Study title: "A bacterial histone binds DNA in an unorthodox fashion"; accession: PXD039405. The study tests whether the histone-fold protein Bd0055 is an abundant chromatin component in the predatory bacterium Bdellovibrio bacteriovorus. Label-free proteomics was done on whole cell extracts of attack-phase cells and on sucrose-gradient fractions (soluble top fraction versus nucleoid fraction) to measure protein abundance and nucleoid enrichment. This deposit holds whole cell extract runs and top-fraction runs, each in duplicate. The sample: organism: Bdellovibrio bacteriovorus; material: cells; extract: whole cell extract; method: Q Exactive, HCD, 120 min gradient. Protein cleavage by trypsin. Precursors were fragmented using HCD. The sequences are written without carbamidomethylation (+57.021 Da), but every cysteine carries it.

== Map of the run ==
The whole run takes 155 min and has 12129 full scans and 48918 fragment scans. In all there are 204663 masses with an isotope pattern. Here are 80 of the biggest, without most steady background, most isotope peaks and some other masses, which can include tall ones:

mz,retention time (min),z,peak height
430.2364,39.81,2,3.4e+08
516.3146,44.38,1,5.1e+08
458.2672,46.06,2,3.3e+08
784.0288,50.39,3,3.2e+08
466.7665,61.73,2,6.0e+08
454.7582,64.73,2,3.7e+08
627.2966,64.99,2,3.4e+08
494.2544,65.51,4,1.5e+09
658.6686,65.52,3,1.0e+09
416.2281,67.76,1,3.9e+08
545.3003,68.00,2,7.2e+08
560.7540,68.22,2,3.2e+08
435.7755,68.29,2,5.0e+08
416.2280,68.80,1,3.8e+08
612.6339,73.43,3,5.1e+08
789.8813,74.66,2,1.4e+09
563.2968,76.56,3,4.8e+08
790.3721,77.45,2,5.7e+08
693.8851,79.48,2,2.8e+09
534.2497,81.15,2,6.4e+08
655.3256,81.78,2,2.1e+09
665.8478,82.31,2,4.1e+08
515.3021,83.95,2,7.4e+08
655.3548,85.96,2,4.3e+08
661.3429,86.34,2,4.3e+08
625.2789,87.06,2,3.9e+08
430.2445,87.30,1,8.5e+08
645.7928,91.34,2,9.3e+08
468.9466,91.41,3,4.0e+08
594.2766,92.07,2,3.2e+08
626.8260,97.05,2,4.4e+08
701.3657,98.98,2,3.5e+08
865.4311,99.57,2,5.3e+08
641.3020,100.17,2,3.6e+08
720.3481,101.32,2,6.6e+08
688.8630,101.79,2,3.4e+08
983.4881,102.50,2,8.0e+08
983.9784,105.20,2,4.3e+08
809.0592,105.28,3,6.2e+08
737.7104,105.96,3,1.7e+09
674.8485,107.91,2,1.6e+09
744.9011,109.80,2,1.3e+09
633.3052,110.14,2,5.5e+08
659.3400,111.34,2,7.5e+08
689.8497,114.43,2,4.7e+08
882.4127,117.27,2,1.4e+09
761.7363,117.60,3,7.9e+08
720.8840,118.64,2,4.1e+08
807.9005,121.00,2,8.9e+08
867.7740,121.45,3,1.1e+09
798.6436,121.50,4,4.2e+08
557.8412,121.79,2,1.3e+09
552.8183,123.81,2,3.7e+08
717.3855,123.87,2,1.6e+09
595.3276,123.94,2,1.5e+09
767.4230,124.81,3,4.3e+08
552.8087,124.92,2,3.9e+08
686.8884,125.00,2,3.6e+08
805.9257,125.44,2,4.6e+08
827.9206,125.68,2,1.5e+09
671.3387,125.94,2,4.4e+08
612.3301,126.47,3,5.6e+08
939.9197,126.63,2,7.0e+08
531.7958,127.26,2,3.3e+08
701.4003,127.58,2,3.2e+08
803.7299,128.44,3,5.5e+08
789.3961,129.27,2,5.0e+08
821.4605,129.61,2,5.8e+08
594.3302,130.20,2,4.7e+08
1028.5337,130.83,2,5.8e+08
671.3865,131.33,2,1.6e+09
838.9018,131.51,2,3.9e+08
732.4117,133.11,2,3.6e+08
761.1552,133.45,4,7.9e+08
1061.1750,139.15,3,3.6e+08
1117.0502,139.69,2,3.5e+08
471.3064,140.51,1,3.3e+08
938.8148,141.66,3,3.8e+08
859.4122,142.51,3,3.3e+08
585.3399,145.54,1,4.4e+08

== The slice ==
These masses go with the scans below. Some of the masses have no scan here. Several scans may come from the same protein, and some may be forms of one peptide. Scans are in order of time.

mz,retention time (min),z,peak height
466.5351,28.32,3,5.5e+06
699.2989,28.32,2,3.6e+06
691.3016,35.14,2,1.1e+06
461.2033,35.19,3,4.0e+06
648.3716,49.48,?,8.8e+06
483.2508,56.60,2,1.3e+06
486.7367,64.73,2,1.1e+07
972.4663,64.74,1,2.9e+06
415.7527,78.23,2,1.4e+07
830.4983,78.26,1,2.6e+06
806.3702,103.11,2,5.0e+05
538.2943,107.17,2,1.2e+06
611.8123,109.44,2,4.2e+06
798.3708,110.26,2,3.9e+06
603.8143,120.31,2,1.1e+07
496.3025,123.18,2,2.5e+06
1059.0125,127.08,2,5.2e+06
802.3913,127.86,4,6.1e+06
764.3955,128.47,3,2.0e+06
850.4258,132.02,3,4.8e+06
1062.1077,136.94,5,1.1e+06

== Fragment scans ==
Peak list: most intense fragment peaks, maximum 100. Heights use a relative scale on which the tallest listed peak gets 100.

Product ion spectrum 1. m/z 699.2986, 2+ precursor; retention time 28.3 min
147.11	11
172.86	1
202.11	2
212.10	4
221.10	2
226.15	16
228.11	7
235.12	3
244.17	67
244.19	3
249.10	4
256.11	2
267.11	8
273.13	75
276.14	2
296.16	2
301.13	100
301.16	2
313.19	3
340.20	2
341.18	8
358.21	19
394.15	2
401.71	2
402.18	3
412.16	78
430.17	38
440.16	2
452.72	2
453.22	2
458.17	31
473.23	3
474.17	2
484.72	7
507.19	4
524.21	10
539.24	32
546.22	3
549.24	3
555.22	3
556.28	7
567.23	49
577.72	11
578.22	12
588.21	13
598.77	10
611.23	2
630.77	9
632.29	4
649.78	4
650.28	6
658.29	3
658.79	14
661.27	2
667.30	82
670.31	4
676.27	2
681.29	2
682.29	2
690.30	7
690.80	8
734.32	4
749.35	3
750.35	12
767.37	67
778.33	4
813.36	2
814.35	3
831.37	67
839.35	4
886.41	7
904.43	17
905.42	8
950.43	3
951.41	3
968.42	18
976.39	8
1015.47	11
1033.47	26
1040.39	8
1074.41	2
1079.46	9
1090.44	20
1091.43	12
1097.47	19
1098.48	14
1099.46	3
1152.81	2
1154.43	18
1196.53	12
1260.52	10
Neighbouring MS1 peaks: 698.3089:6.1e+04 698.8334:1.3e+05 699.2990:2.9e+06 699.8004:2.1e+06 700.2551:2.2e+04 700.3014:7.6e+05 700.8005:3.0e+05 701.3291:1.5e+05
Peak assignments: 147.11 y1, 244.17 y2, 358.21 y3, 473.23 y4, 734.32 y6, 831.37 y7, 968.42 y8, 484.72 y8²⁺, 1097.47 y9, 549.24 y9²⁺, 1260.52 y10, 630.77 y10²⁺, 301.13 b2, 430.17 b3, 567.23 b4, 778.33 b6, 1040.39 b8, 1154.43 b9, 577.72 b9²⁺, 226.15 y2-H2O, 340.20 y3-H2O, 341.18 y3-NH3, 556.28 y5-CH4SO, 767.37 y7-CH4SO, 813.36 y7-H2O, 904.43 y8-CH4SO, 950.43 y8-H2O, 951.41 y8-NH3, 452.72 y8-CH4SO²⁺, 1033.47 y9-CH4SO, 1079.46 y9-H2O, 1196.53 y10-CH4SO, 598.77 y10-CH4SO²⁺, 412.16 b3-H2O, 976.39 b8-CH4SO, 1090.44 b9-CH4SO, 273.13 a2, 402.18 a3, 539.24 a4, 667.30 p-CH4SO²⁺, 690.30 p-H2O²⁺, 212.10 int(PN), 235.12 int(HP), 249.10 int(EH-H2O), 267.11 int(EH), 474.17 int(PNM[+15.9949]D), 588.21 int(PNM[+15.9949]DN), 578.22 b9²⁺ 13C, 690.80 p-H2O²⁺ 13C
ID: HYEHPNM[+15.9949]DNPK
Probability: 0.99
Source protein: 2-oxoadipate dioxygenase/decarboxylase (Bd2420, Q6MKH3)

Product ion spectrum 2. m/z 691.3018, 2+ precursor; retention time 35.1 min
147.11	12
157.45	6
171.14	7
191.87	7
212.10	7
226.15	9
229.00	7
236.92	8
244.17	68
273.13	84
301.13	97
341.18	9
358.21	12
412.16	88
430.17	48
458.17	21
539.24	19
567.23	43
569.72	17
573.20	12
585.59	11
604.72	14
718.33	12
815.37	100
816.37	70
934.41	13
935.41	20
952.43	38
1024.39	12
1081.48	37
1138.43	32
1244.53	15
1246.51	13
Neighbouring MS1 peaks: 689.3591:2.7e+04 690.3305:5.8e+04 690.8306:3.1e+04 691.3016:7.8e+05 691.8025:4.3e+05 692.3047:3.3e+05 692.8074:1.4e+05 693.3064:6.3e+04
Compared with scan 1, this peptide measures about 15.99 Da lighter. Shared peaks include scan 1's b2, b3, b4, y1, y2 and y3. Moved by the same mass, divided by the ion's charge: scan 1's b8 to 1024.39, b9 to 1138.43, b9²⁺ to 569.72, y6 to 718.33, y7 to 815.37.
Peak assignments: 147.11 y1, 244.17 y2, 358.21 y3, 718.33 y6, 815.37 y7, 952.43 y8, 1081.48 y9, 1244.53 y10, 301.13 b2, 430.17 b3, 567.23 b4, 1024.39 b8, 1138.43 b9, 569.72 b9²⁺, 226.15 y2-H2O, 341.18 y3-NH3, 934.41 y8-H2O, 935.41 y8-NH3, 412.16 b3-H2O, 273.13 a2, 539.24 a4, 212.10 int(PN)
ID: HYEHPNMDNPK
Probability: 0.99
Source protein: 2-oxoadipate dioxygenase/decarboxylase (Bd2420, Q6MKH3)

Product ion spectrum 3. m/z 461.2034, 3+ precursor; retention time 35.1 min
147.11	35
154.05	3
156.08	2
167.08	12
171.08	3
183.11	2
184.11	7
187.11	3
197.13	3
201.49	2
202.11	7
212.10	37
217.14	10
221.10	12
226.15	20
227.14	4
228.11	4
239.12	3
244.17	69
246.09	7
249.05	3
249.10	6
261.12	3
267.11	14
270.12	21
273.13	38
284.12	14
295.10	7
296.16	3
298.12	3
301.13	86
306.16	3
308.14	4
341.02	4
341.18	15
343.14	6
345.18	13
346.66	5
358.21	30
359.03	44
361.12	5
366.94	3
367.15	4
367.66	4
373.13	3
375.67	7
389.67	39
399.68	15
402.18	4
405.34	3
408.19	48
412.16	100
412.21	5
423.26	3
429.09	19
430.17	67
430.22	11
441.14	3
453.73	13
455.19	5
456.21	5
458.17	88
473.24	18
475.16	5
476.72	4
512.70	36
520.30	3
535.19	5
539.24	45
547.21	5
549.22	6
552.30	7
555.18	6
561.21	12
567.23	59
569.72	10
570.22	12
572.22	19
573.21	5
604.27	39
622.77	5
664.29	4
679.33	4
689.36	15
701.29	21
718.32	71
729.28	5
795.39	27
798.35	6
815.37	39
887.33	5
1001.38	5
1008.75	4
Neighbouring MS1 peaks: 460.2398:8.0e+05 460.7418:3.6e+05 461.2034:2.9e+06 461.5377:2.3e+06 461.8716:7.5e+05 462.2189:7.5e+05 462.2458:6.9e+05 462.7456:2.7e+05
The same neutral mass as scan 2, at another charge and at about the same time. The peaks in common include that scan's b3, b4, b9²⁺, y1, y2, y3, y6 and y7.
Peak assignments: 147.11 y1, 244.17 y2, 358.21 y3, 473.24 y4, 604.27 y5, 718.32 y6, 815.37 y7, 408.19 y7²⁺, 476.72 y8²⁺, 622.77 y10²⁺, 301.13 b2, 430.17 b3, 567.23 b4, 284.12 b4²⁺, 664.29 b5, 389.67 b6²⁺, 455.19 b7²⁺, 512.70 b8²⁺, 569.72 b9²⁺, 226.15 y2-H2O, 227.14 y2-NH3, 341.18 y3-NH3, 456.21 y4-NH3, 228.11 y4-H2O²⁺, 701.29 y6-NH3, 798.35 y7-NH3, 399.68 y7-NH3²⁺, 412.16 b3-H2O, 549.22 b4-H2O, 561.21 b9-NH3²⁺, 273.13 a2, 402.18 a3, 539.24 a4, 184.11 int(PN-CO), 212.10 int(PN), 246.09 int(NM), 249.10 int(EH-H2O), 267.11 int(EH), 343.14 int(PNM), 361.12 int(NMD), 458.17 int(PNMD), 475.16 int(NMDN), 572.22 int(PNMDN), 570.22 b9²⁺ 13C
ID: HYEHPNMDNPK
Probability: 0.99
Source protein: 2-oxoadipate dioxygenase/decarboxylase (Bd2420, Q6MKH3)

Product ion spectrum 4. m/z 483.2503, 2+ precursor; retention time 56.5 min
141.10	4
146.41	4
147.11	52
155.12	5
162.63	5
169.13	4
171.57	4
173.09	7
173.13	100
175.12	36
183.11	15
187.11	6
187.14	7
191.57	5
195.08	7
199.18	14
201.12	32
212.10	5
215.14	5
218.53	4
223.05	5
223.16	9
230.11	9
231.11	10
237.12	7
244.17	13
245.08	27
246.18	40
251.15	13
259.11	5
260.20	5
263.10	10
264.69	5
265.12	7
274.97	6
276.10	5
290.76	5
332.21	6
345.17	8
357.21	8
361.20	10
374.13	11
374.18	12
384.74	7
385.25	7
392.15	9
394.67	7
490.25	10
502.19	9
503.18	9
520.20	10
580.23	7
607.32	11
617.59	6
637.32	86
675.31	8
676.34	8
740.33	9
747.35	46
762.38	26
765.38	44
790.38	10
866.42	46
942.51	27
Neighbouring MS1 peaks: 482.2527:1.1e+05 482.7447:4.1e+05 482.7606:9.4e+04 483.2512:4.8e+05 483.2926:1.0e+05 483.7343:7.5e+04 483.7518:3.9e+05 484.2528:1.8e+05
Peak assignments: 147.11 y1, 246.18 y2, 490.25 y4, 637.32 y5, 765.38 y6, 866.42 y7, 201.12 b2, 357.21 y3-H2O, 374.18 y6-H2O²⁺, 183.11 b2-H2O, 173.13 a2, 212.10 int(TQ-H2O), 230.11 int(TQ), 245.08 int(DE), 263.10 int(FD), 374.13 int(FDE-H2O), 392.15 int(FDE), 520.20 int(QFDE)
ID: VTQFDEVK
Probability: 0.99
Source protein: Flavodoxin-like fold domain-containing protein (Bd3715, Q6MH45)

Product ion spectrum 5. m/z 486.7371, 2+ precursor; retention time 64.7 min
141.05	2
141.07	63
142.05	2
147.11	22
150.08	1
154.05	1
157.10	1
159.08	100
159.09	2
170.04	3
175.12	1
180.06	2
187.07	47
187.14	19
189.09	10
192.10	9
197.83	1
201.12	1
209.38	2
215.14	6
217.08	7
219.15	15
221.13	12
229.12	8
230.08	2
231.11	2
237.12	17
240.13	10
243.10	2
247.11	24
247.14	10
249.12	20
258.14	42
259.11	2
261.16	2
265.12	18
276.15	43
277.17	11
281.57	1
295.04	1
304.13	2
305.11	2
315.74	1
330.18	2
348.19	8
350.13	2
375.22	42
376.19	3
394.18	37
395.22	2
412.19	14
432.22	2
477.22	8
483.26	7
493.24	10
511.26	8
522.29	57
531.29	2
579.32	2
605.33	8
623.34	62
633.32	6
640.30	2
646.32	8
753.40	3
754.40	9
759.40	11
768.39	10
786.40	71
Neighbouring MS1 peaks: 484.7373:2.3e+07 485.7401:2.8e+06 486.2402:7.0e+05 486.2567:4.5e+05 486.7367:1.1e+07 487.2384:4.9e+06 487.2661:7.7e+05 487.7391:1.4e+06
Peak assignments: 147.11 y1, 276.15 y2, 375.22 y3, 522.29 y4, 623.34 y5, 786.40 y6, 187.07 b2, 350.13 b3, 258.14 y2-H2O, 605.33 y5-H2O, 768.39 y6-H2O, 159.08 a2, 201.12 int(VE-CO), 219.15 int(FV-CO), 221.13 int(TF-CO), 229.12 int(VE), 231.11 int(TF-H2O), 237.12 int(YT-CO), 247.11 int(YT-H2O), 247.14 int(FV), 249.12 int(TF), 265.12 int(YT), 330.18 int(TFV-H2O), 348.19 int(TFV), 376.19 int(FVE), 394.18 int(YTF-H2O), 412.19 int(YTF), 511.26 int(YTFV)
ID: GEYTFVEK
Probability: 0.99
Source protein: 2-oxoadipate dioxygenase/decarboxylase (Bd2420, Q6MKH3)

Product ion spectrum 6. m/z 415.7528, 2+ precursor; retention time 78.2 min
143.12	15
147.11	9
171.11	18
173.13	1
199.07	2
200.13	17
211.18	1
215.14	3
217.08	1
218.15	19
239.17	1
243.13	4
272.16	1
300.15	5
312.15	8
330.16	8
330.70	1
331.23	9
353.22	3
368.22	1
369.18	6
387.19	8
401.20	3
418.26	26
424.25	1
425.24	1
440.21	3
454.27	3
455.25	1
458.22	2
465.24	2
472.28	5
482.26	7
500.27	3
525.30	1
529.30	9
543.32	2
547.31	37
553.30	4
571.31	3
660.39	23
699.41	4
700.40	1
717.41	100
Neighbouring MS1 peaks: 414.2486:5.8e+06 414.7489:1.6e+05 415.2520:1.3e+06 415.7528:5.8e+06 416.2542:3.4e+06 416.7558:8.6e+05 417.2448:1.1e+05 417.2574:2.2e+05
Peak assignments: 147.11 y1, 218.15 y2, 331.23 y3, 418.26 y4, 547.31 y5, 660.39 y6, 330.70 y6²⁺, 717.41 y7, 171.11 b2, 500.27 b5, 529.30 y5-H2O, 699.41 y7-H2O, 482.26 b5-H2O, 143.12 a2, 472.28 a5, 199.07 int(ES-H2O), 215.14 int(IE-CO), 217.08 int(ES), 243.13 int(IE), 272.16 int(SLA), 300.15 int(GIE), 312.15 int(IES-H2O), 330.16 int(IES), 387.19 int(GIES), 401.20 int(ESLA)
ID: LGIESLAK
Probability: 0.99
Source protein: 2-oxoadipate dioxygenase/decarboxylase (Bd2420, Q6MKH3)

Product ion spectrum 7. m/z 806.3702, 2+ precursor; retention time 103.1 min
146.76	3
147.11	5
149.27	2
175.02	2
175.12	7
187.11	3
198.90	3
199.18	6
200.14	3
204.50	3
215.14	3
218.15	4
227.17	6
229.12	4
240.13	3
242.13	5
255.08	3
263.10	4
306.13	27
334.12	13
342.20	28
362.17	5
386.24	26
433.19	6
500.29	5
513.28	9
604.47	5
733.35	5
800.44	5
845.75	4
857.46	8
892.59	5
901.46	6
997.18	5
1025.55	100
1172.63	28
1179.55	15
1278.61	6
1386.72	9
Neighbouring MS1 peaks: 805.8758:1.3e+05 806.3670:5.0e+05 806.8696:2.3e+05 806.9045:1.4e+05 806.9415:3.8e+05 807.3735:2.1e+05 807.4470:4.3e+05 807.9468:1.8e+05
Peak assignments: 147.11 y1, 218.15 y2, 386.24 y4, 500.29 y5, 901.46 y8, 1179.55 y10, 1278.61 y11, 334.12 b2, 433.19 b3, 200.14 y2-H2O, 306.13 a2, 240.13 int(PAA)
ID: M[+15.9949]WVDYCQLNPAAK
Probability: 0.99
Source protein: 2-oxoadipate dioxygenase/decarboxylase (Bd2420, Q6MKH3)
Likely interfering peptide: IIDVFPAGQQQQIR (2+), giving 175.12 y1, 227.17 b2, 342.20 b3, 800.44 y6, 857.46 y7, 1025.55 y9

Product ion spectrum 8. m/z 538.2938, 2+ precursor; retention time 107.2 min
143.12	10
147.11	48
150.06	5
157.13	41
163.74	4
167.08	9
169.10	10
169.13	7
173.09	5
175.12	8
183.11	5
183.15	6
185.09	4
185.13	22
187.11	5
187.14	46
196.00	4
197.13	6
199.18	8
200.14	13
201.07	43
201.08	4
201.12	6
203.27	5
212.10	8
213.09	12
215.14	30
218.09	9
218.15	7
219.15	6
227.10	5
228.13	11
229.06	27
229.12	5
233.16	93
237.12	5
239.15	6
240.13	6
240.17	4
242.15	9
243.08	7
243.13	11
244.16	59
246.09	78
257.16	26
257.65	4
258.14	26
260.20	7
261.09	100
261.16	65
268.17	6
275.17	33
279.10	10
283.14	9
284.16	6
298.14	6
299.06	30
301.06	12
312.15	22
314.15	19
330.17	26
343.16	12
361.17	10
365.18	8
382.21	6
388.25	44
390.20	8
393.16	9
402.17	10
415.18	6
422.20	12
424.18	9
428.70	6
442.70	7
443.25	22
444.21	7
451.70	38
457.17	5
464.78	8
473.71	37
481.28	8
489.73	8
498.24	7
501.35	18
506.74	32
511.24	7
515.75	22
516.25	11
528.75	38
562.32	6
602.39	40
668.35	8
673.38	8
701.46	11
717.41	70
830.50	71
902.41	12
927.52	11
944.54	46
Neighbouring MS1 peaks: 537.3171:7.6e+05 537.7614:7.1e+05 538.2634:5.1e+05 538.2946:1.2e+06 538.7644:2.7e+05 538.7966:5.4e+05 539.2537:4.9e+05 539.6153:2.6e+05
Peak assignments: 147.11 y1, 275.17 y2, 388.25 y3, 602.39 y5, 717.41 y6, 830.50 y7, 944.54 y8, 246.09 b2, 257.16 y2-H2O, 258.14 y2-NH3, 229.06 b2-NH3, 457.17 b4-NH3, 218.09 a2, 312.15 int(LDT-H2O), 330.17 int(LDT), 343.16 int(NLD), 443.25 int(LDTL), 444.21 int(NLDT)
ID: MNLDTLLQK
Probability: 0.99
Source protein: 2-oxoadipate dioxygenase/decarboxylase (Bd2420, Q6MKH3)

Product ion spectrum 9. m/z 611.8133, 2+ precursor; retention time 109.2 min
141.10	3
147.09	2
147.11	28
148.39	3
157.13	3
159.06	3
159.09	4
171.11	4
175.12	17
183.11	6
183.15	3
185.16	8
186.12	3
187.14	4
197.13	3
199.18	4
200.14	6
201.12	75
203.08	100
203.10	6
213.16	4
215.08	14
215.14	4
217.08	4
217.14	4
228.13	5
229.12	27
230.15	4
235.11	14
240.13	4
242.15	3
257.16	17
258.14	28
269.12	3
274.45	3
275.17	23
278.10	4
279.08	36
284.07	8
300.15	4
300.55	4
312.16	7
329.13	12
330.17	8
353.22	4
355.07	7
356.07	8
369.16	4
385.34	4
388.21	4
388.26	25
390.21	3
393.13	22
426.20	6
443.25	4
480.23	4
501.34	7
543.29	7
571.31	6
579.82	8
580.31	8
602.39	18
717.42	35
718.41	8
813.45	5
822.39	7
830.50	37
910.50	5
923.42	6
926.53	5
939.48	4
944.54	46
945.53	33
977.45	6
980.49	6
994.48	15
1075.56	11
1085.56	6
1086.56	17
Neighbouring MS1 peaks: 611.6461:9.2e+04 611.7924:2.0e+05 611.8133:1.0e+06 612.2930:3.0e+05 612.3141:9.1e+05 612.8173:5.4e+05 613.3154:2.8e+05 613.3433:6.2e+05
Against scan 8, this peptide measures about 147.04 Da heavier. The peaks in common include that scan's y1, y2, y3, y5, y6, y7 and y8. Moved by the same mass: scan 8's b2 to 393.13 (b3 here).
Peak assignments: 147.11 y1, 275.17 y2, 388.26 y3, 501.34 y4, 602.39 y5, 717.42 y6, 830.50 y7, 944.54 y8, 279.08 b2, 393.13 b3, 257.16 y2-H2O, 258.14 y2-NH3, 926.53 y8-H2O, 215.08 b2-CH4SO, 329.13 b3-CH4SO, 312.16 int(LDT-H2O), 330.17 int(LDT), 443.25 int(LDTL)
ID: M[+15.9949]MNLDTLLQK
Probability: 0.60
Alternatives: MM[+15.9949]NLDTLLQK 0.40
The peaks do not settle the modification site.
Source protein: 2-oxoadipate dioxygenase/decarboxylase (Bd2420, Q6MKH3)

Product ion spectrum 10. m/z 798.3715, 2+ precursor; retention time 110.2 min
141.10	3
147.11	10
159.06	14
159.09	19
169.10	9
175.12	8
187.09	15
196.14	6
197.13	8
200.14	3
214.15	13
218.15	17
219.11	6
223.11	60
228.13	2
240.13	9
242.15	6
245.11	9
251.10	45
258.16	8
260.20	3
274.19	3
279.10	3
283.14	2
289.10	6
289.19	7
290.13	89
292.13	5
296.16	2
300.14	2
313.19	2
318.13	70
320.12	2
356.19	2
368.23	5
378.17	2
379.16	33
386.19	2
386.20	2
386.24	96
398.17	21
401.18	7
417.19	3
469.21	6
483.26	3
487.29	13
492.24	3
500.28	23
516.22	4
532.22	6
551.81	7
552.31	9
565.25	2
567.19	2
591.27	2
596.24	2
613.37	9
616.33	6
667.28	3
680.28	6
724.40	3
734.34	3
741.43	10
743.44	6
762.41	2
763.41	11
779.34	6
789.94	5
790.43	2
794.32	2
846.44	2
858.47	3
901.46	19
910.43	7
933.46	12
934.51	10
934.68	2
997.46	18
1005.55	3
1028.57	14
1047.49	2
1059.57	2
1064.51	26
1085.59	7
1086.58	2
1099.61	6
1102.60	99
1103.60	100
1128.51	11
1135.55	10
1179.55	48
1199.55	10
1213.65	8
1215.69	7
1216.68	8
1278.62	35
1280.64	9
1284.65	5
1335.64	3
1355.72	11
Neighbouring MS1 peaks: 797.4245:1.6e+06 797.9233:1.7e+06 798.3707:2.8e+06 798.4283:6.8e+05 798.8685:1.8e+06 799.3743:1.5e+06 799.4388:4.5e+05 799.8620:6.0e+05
Compared with scan 7, this peptide measures about 16.00 Da lighter. Shared peaks include that scan's y1, y2, y4, y5, y8, y10 and y11. Moved by the same mass: that scan's b2 to 318.13, b3 to 417.19.
Peak assignments: 147.11 y1, 218.15 y2, 289.19 y3, 386.24 y4, 500.28 y5, 613.37 y6, 741.43 y7, 901.46 y8, 1064.51 y9, 1179.55 y10, 1278.62 y11, 318.13 b2, 417.19 b3, 532.22 b4, 200.14 y2-H2O, 368.23 y4-H2O, 483.26 y5-NH3, 724.40 y7-NH3, 1047.49 y9-NH3, 290.13 a2, 240.13 int(PAA), 283.14 int(NPA), 356.19 int(QLN), 378.17 int(VDY), 401.18 int(WVD), 516.22 int(CQLN), 565.25 int(YCQL), 567.19 int(DYCQ), 159.09 imm. W
ID: MWVDYCQLNPAAK
Probability: 0.99
Source protein: 2-oxoadipate dioxygenase/decarboxylase (Bd2420, Q6MKH3)
Likely interfering peptide: SYQIPAGTNGLFVAR (2+), giving 175.12 y1, 251.10 b2, 379.16 b3, 492.24 b4, 934.51 y9, 1005.55 y10, 1102.60 y11, 1215.69 y12

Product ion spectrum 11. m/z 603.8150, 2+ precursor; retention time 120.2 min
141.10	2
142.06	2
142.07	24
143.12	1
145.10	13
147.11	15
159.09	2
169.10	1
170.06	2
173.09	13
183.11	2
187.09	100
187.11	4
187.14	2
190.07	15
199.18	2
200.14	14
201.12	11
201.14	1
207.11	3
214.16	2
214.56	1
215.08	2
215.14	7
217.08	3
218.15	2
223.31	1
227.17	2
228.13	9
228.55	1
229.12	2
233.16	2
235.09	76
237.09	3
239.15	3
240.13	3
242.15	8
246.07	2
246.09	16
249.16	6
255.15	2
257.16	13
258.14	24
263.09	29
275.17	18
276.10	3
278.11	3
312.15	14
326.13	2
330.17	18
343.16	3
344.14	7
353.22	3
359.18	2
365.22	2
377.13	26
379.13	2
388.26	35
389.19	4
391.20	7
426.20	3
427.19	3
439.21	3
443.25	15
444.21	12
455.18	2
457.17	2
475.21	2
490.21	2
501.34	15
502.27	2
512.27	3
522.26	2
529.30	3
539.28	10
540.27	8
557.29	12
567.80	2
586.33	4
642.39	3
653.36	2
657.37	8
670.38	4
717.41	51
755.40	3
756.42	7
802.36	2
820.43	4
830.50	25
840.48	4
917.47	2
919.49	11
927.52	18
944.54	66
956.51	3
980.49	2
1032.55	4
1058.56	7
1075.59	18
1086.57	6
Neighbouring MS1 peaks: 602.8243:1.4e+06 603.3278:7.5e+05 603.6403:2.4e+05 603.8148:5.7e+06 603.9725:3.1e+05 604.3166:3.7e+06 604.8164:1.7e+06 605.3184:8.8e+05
Against scan 8, this peptide measures about 131.04 Da heavier. Shared peaks include that scan's y1, y2, y3, y6, y7 and y8. Shifted by that mass: scan 8's b2 to 377.13 (b3 here).
Peak assignments: 147.11 y1, 275.17 y2, 388.26 y3, 501.34 y4, 717.41 y6, 830.50 y7, 944.54 y8, 1075.59 y9, 263.09 b2, 377.13 b3, 490.21 b4, 257.16 y2-H2O, 258.14 y2-NH3, 927.52 y8-NH3, 1058.56 y9-NH3, 235.09 a2, 187.14 int(TL-CO), 199.18 int(LL-CO), 200.14 int(NL-CO), 201.12 int(LD-CO), 214.16 int(LQ-CO), 215.14 int(TL), 217.08 int(DT), 227.17 int(LL), 228.13 int(NL), 229.12 int(LD), 242.15 int(LQ), 246.09 int(MN), 312.15 int(LDT-H2O), 330.17 int(LDT), 343.16 int(NLD), 359.18 int(MNL), 443.25 int(LDTL), 444.21 int(NLDT)
ID: MMNLDTLLQK
Probability: 0.99
Source protein: 2-oxoadipate dioxygenase/decarboxylase (Bd2420, Q6MKH3)

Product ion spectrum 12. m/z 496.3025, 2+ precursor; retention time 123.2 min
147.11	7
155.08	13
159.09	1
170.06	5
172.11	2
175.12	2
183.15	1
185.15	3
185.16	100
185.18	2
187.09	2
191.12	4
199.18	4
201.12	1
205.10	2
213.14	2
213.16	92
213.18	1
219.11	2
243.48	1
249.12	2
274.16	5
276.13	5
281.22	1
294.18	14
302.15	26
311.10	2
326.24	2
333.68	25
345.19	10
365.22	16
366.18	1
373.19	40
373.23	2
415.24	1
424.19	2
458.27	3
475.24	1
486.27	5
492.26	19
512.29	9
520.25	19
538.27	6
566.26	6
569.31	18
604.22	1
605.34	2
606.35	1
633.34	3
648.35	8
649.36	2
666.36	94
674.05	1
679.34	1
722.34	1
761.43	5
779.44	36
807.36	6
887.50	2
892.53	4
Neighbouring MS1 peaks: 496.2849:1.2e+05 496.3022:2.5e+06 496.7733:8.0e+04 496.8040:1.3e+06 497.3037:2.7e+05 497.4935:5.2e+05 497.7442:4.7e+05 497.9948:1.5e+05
Peak assignments: 147.11 y1, 294.18 y2, 365.22 y3, 512.29 y4, 569.31 y5, 666.36 y6, 333.68 y6²⁺, 779.44 y7, 892.53 y8, 213.16 b2, 326.24 b3, 185.16 a2, 155.08 int(PG), 191.12 int(FA-CO), 205.10 int(GF), 219.11 int(FA), 276.13 int(GFA), 302.15 int(PGF), 366.18 int(FAF), 373.19 int(PGFA), 415.24 int(LPGF), 520.25 int(PGFAF)
ID: VLLPGFAFK
Probability: 0.99
Source protein: Flavodoxin-like fold domain-containing protein (Bd3715, Q6MH45)

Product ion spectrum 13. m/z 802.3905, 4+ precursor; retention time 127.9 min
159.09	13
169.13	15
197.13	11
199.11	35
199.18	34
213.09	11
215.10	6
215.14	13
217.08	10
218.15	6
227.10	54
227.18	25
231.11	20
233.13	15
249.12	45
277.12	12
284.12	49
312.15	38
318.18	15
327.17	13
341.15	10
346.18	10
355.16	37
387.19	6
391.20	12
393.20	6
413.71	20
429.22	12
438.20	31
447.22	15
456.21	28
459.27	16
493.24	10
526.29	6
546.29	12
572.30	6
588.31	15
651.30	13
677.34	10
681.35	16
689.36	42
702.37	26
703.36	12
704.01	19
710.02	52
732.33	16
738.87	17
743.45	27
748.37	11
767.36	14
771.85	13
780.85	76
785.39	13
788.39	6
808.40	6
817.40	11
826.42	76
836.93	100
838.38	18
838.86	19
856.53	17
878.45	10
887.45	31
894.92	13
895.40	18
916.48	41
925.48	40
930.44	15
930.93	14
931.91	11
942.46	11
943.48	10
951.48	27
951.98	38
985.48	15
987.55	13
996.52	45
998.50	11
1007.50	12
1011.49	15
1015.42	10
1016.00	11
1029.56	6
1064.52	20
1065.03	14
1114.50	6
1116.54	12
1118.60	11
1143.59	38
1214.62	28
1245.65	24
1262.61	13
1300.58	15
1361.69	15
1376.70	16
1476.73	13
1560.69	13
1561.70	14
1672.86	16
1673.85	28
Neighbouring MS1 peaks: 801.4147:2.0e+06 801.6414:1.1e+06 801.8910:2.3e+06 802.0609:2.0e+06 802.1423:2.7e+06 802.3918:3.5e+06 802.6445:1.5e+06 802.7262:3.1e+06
Peak assignments: none
ID: no confident match

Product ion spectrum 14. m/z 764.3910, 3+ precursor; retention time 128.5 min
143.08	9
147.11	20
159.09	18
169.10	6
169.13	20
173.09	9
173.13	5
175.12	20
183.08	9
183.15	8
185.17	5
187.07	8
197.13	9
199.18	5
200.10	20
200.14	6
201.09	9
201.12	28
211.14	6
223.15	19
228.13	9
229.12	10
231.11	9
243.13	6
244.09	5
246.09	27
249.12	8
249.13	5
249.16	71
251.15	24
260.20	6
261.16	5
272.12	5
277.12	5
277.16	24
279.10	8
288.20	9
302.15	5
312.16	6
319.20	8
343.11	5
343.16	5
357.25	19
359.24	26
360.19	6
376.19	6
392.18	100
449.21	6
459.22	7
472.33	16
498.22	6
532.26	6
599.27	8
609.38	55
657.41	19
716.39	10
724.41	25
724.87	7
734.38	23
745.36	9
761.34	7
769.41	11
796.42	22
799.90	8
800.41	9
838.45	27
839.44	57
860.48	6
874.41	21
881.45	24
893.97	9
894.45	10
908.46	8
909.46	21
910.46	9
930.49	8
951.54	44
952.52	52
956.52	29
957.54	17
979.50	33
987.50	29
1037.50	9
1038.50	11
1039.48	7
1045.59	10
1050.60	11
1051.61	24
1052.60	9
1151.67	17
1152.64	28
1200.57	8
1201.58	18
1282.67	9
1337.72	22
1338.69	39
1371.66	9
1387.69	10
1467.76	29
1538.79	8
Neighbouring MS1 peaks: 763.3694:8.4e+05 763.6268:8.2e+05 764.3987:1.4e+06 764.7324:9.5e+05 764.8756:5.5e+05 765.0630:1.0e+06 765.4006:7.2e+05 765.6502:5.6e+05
Peak assignments: 175.12 y1, 288.20 y2, 359.24 y3, 472.33 y4, 609.38 y5, 724.41 y6, 839.44 y7, 952.52 y8, 1152.64 y10, 1338.69 y12, 1467.76 y13, 734.38 y13²⁺, 1538.79 y14, 893.97 y16²⁺, 277.16 b2, 392.18 b3, 249.16 a2, 376.19 int(DIF), 449.21 int(FTAE)
ID: IYDIFTAEGETVLN[+0.9840]DHIALR
Probability: 0.95
Source protein: 2-oxoadipate dioxygenase/decarboxylase (Bd2420, Q6MKH3)

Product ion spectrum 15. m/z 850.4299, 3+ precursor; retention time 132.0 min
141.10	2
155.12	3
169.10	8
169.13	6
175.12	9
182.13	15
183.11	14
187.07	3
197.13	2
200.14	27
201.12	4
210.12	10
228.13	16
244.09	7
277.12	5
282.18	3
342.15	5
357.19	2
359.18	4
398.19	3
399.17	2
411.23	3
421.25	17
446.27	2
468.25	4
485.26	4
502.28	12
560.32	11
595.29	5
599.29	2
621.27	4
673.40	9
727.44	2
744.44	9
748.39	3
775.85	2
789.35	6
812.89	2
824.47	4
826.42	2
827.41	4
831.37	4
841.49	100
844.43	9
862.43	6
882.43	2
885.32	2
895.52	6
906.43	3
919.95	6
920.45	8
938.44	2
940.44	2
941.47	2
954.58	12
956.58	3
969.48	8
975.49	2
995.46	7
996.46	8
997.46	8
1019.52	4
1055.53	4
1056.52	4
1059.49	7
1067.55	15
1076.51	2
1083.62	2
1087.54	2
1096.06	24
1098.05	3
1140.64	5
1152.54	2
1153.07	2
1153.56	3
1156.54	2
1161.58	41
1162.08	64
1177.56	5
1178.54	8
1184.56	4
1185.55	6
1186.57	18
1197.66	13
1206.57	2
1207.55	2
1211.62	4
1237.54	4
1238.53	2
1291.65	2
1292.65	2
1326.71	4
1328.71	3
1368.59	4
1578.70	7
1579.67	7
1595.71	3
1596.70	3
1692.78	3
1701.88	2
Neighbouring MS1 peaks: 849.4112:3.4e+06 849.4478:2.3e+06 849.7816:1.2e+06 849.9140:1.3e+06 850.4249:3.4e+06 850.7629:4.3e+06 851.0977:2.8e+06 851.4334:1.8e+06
Peak assignments: none
ID: unidentified

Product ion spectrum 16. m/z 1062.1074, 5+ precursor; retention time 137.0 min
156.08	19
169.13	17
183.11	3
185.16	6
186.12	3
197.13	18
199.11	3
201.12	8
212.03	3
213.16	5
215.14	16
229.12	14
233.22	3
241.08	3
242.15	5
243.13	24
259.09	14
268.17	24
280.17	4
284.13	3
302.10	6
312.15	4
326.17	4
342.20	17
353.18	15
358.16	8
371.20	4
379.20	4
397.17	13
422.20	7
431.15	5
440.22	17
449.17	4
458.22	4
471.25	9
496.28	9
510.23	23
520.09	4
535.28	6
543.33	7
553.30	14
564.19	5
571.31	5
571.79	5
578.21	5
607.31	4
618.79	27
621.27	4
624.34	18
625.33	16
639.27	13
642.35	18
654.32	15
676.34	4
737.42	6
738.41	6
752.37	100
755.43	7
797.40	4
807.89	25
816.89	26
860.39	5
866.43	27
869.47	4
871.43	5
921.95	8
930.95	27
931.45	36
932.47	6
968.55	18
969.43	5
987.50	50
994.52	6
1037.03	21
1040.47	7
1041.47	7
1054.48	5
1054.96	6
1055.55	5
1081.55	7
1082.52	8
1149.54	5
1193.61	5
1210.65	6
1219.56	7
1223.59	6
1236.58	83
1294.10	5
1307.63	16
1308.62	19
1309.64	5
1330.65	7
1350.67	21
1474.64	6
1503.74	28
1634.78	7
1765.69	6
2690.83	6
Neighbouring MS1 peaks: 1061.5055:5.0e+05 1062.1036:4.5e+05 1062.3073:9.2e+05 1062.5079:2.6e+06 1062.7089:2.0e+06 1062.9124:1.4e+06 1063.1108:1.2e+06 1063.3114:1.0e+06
Peak assignments: none
ID: no confident match

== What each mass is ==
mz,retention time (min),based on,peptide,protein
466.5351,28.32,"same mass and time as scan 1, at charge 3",HYEHPNM[+15.9949]DNPK,2-oxoadipate dioxygenase/decarboxylase (Q6MKH3)
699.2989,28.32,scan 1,HYEHPNM[+15.9949]DNPK,2-oxoadipate dioxygenase/decarboxylase (Q6MKH3)
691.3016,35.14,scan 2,HYEHPNMDNPK,2-oxoadipate dioxygenase/decarboxylase (Q6MKH3)
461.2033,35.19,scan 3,HYEHPNMDNPK,2-oxoadipate dioxygenase/decarboxylase (Q6MKH3)
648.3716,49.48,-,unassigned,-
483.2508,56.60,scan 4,VTQFDEVK,Flavodoxin-like fold domain-containing protein (Q6MH45)
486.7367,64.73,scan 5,GEYTFVEK,2-oxoadipate dioxygenase/decarboxylase (Q6MKH3)
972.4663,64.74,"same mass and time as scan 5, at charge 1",GEYTFVEK,2-oxoadipate dioxygenase/decarboxylase (Q6MKH3)
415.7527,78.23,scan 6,LGIESLAK,2-oxoadipate dioxygenase/decarboxylase (Q6MKH3)
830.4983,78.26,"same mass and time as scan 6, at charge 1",LGIESLAK,2-oxoadipate dioxygenase/decarboxylase (Q6MKH3)
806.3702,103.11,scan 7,M[+15.9949]WVDYCQLNPAAK,2-oxoadipate dioxygenase/decarboxylase (Q6MKH3)
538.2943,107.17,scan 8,MNLDTLLQK,2-oxoadipate dioxygenase/decarboxylase (Q6MKH3)
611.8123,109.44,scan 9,M[+15.9949]MNLDTLLQK (site uncertain),2-oxoadipate dioxygenase/decarboxylase (Q6MKH3)
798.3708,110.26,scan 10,MWVDYCQLNPAAK,2-oxoadipate dioxygenase/decarboxylase (Q6MKH3)
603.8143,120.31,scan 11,MMNLDTLLQK,2-oxoadipate dioxygenase/decarboxylase (Q6MKH3)
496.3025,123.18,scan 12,VLLPGFAFK,Flavodoxin-like fold domain-containing protein (Q6MH45)
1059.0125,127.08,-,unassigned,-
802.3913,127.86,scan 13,unassigned,-
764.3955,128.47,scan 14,IYDIFTAEGETVLN[+0.9840]DHIALR,2-oxoadipate dioxygenase/decarboxylase (Q6MKH3)
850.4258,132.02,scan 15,unassigned,-
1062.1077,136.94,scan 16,unassigned,-

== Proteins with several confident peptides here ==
- Scans 1, 2, 3, 5, 6, 7, 8, 9, 10, 11 and 14: 7 peptides of 2-oxoadipate dioxygenase/decarboxylase (Bd2420, Q6MKH3). These scans cover residues 1-23, 25-44, 51-58, 69-76 and 82-92 of its 267 residues.
- Scans 4 and 12: 2 peptides of Flavodoxin-like fold domain-containing protein (Bd3715, Q6MH45). These scans cover residues 98-106 and 163-170 of its 192 residues.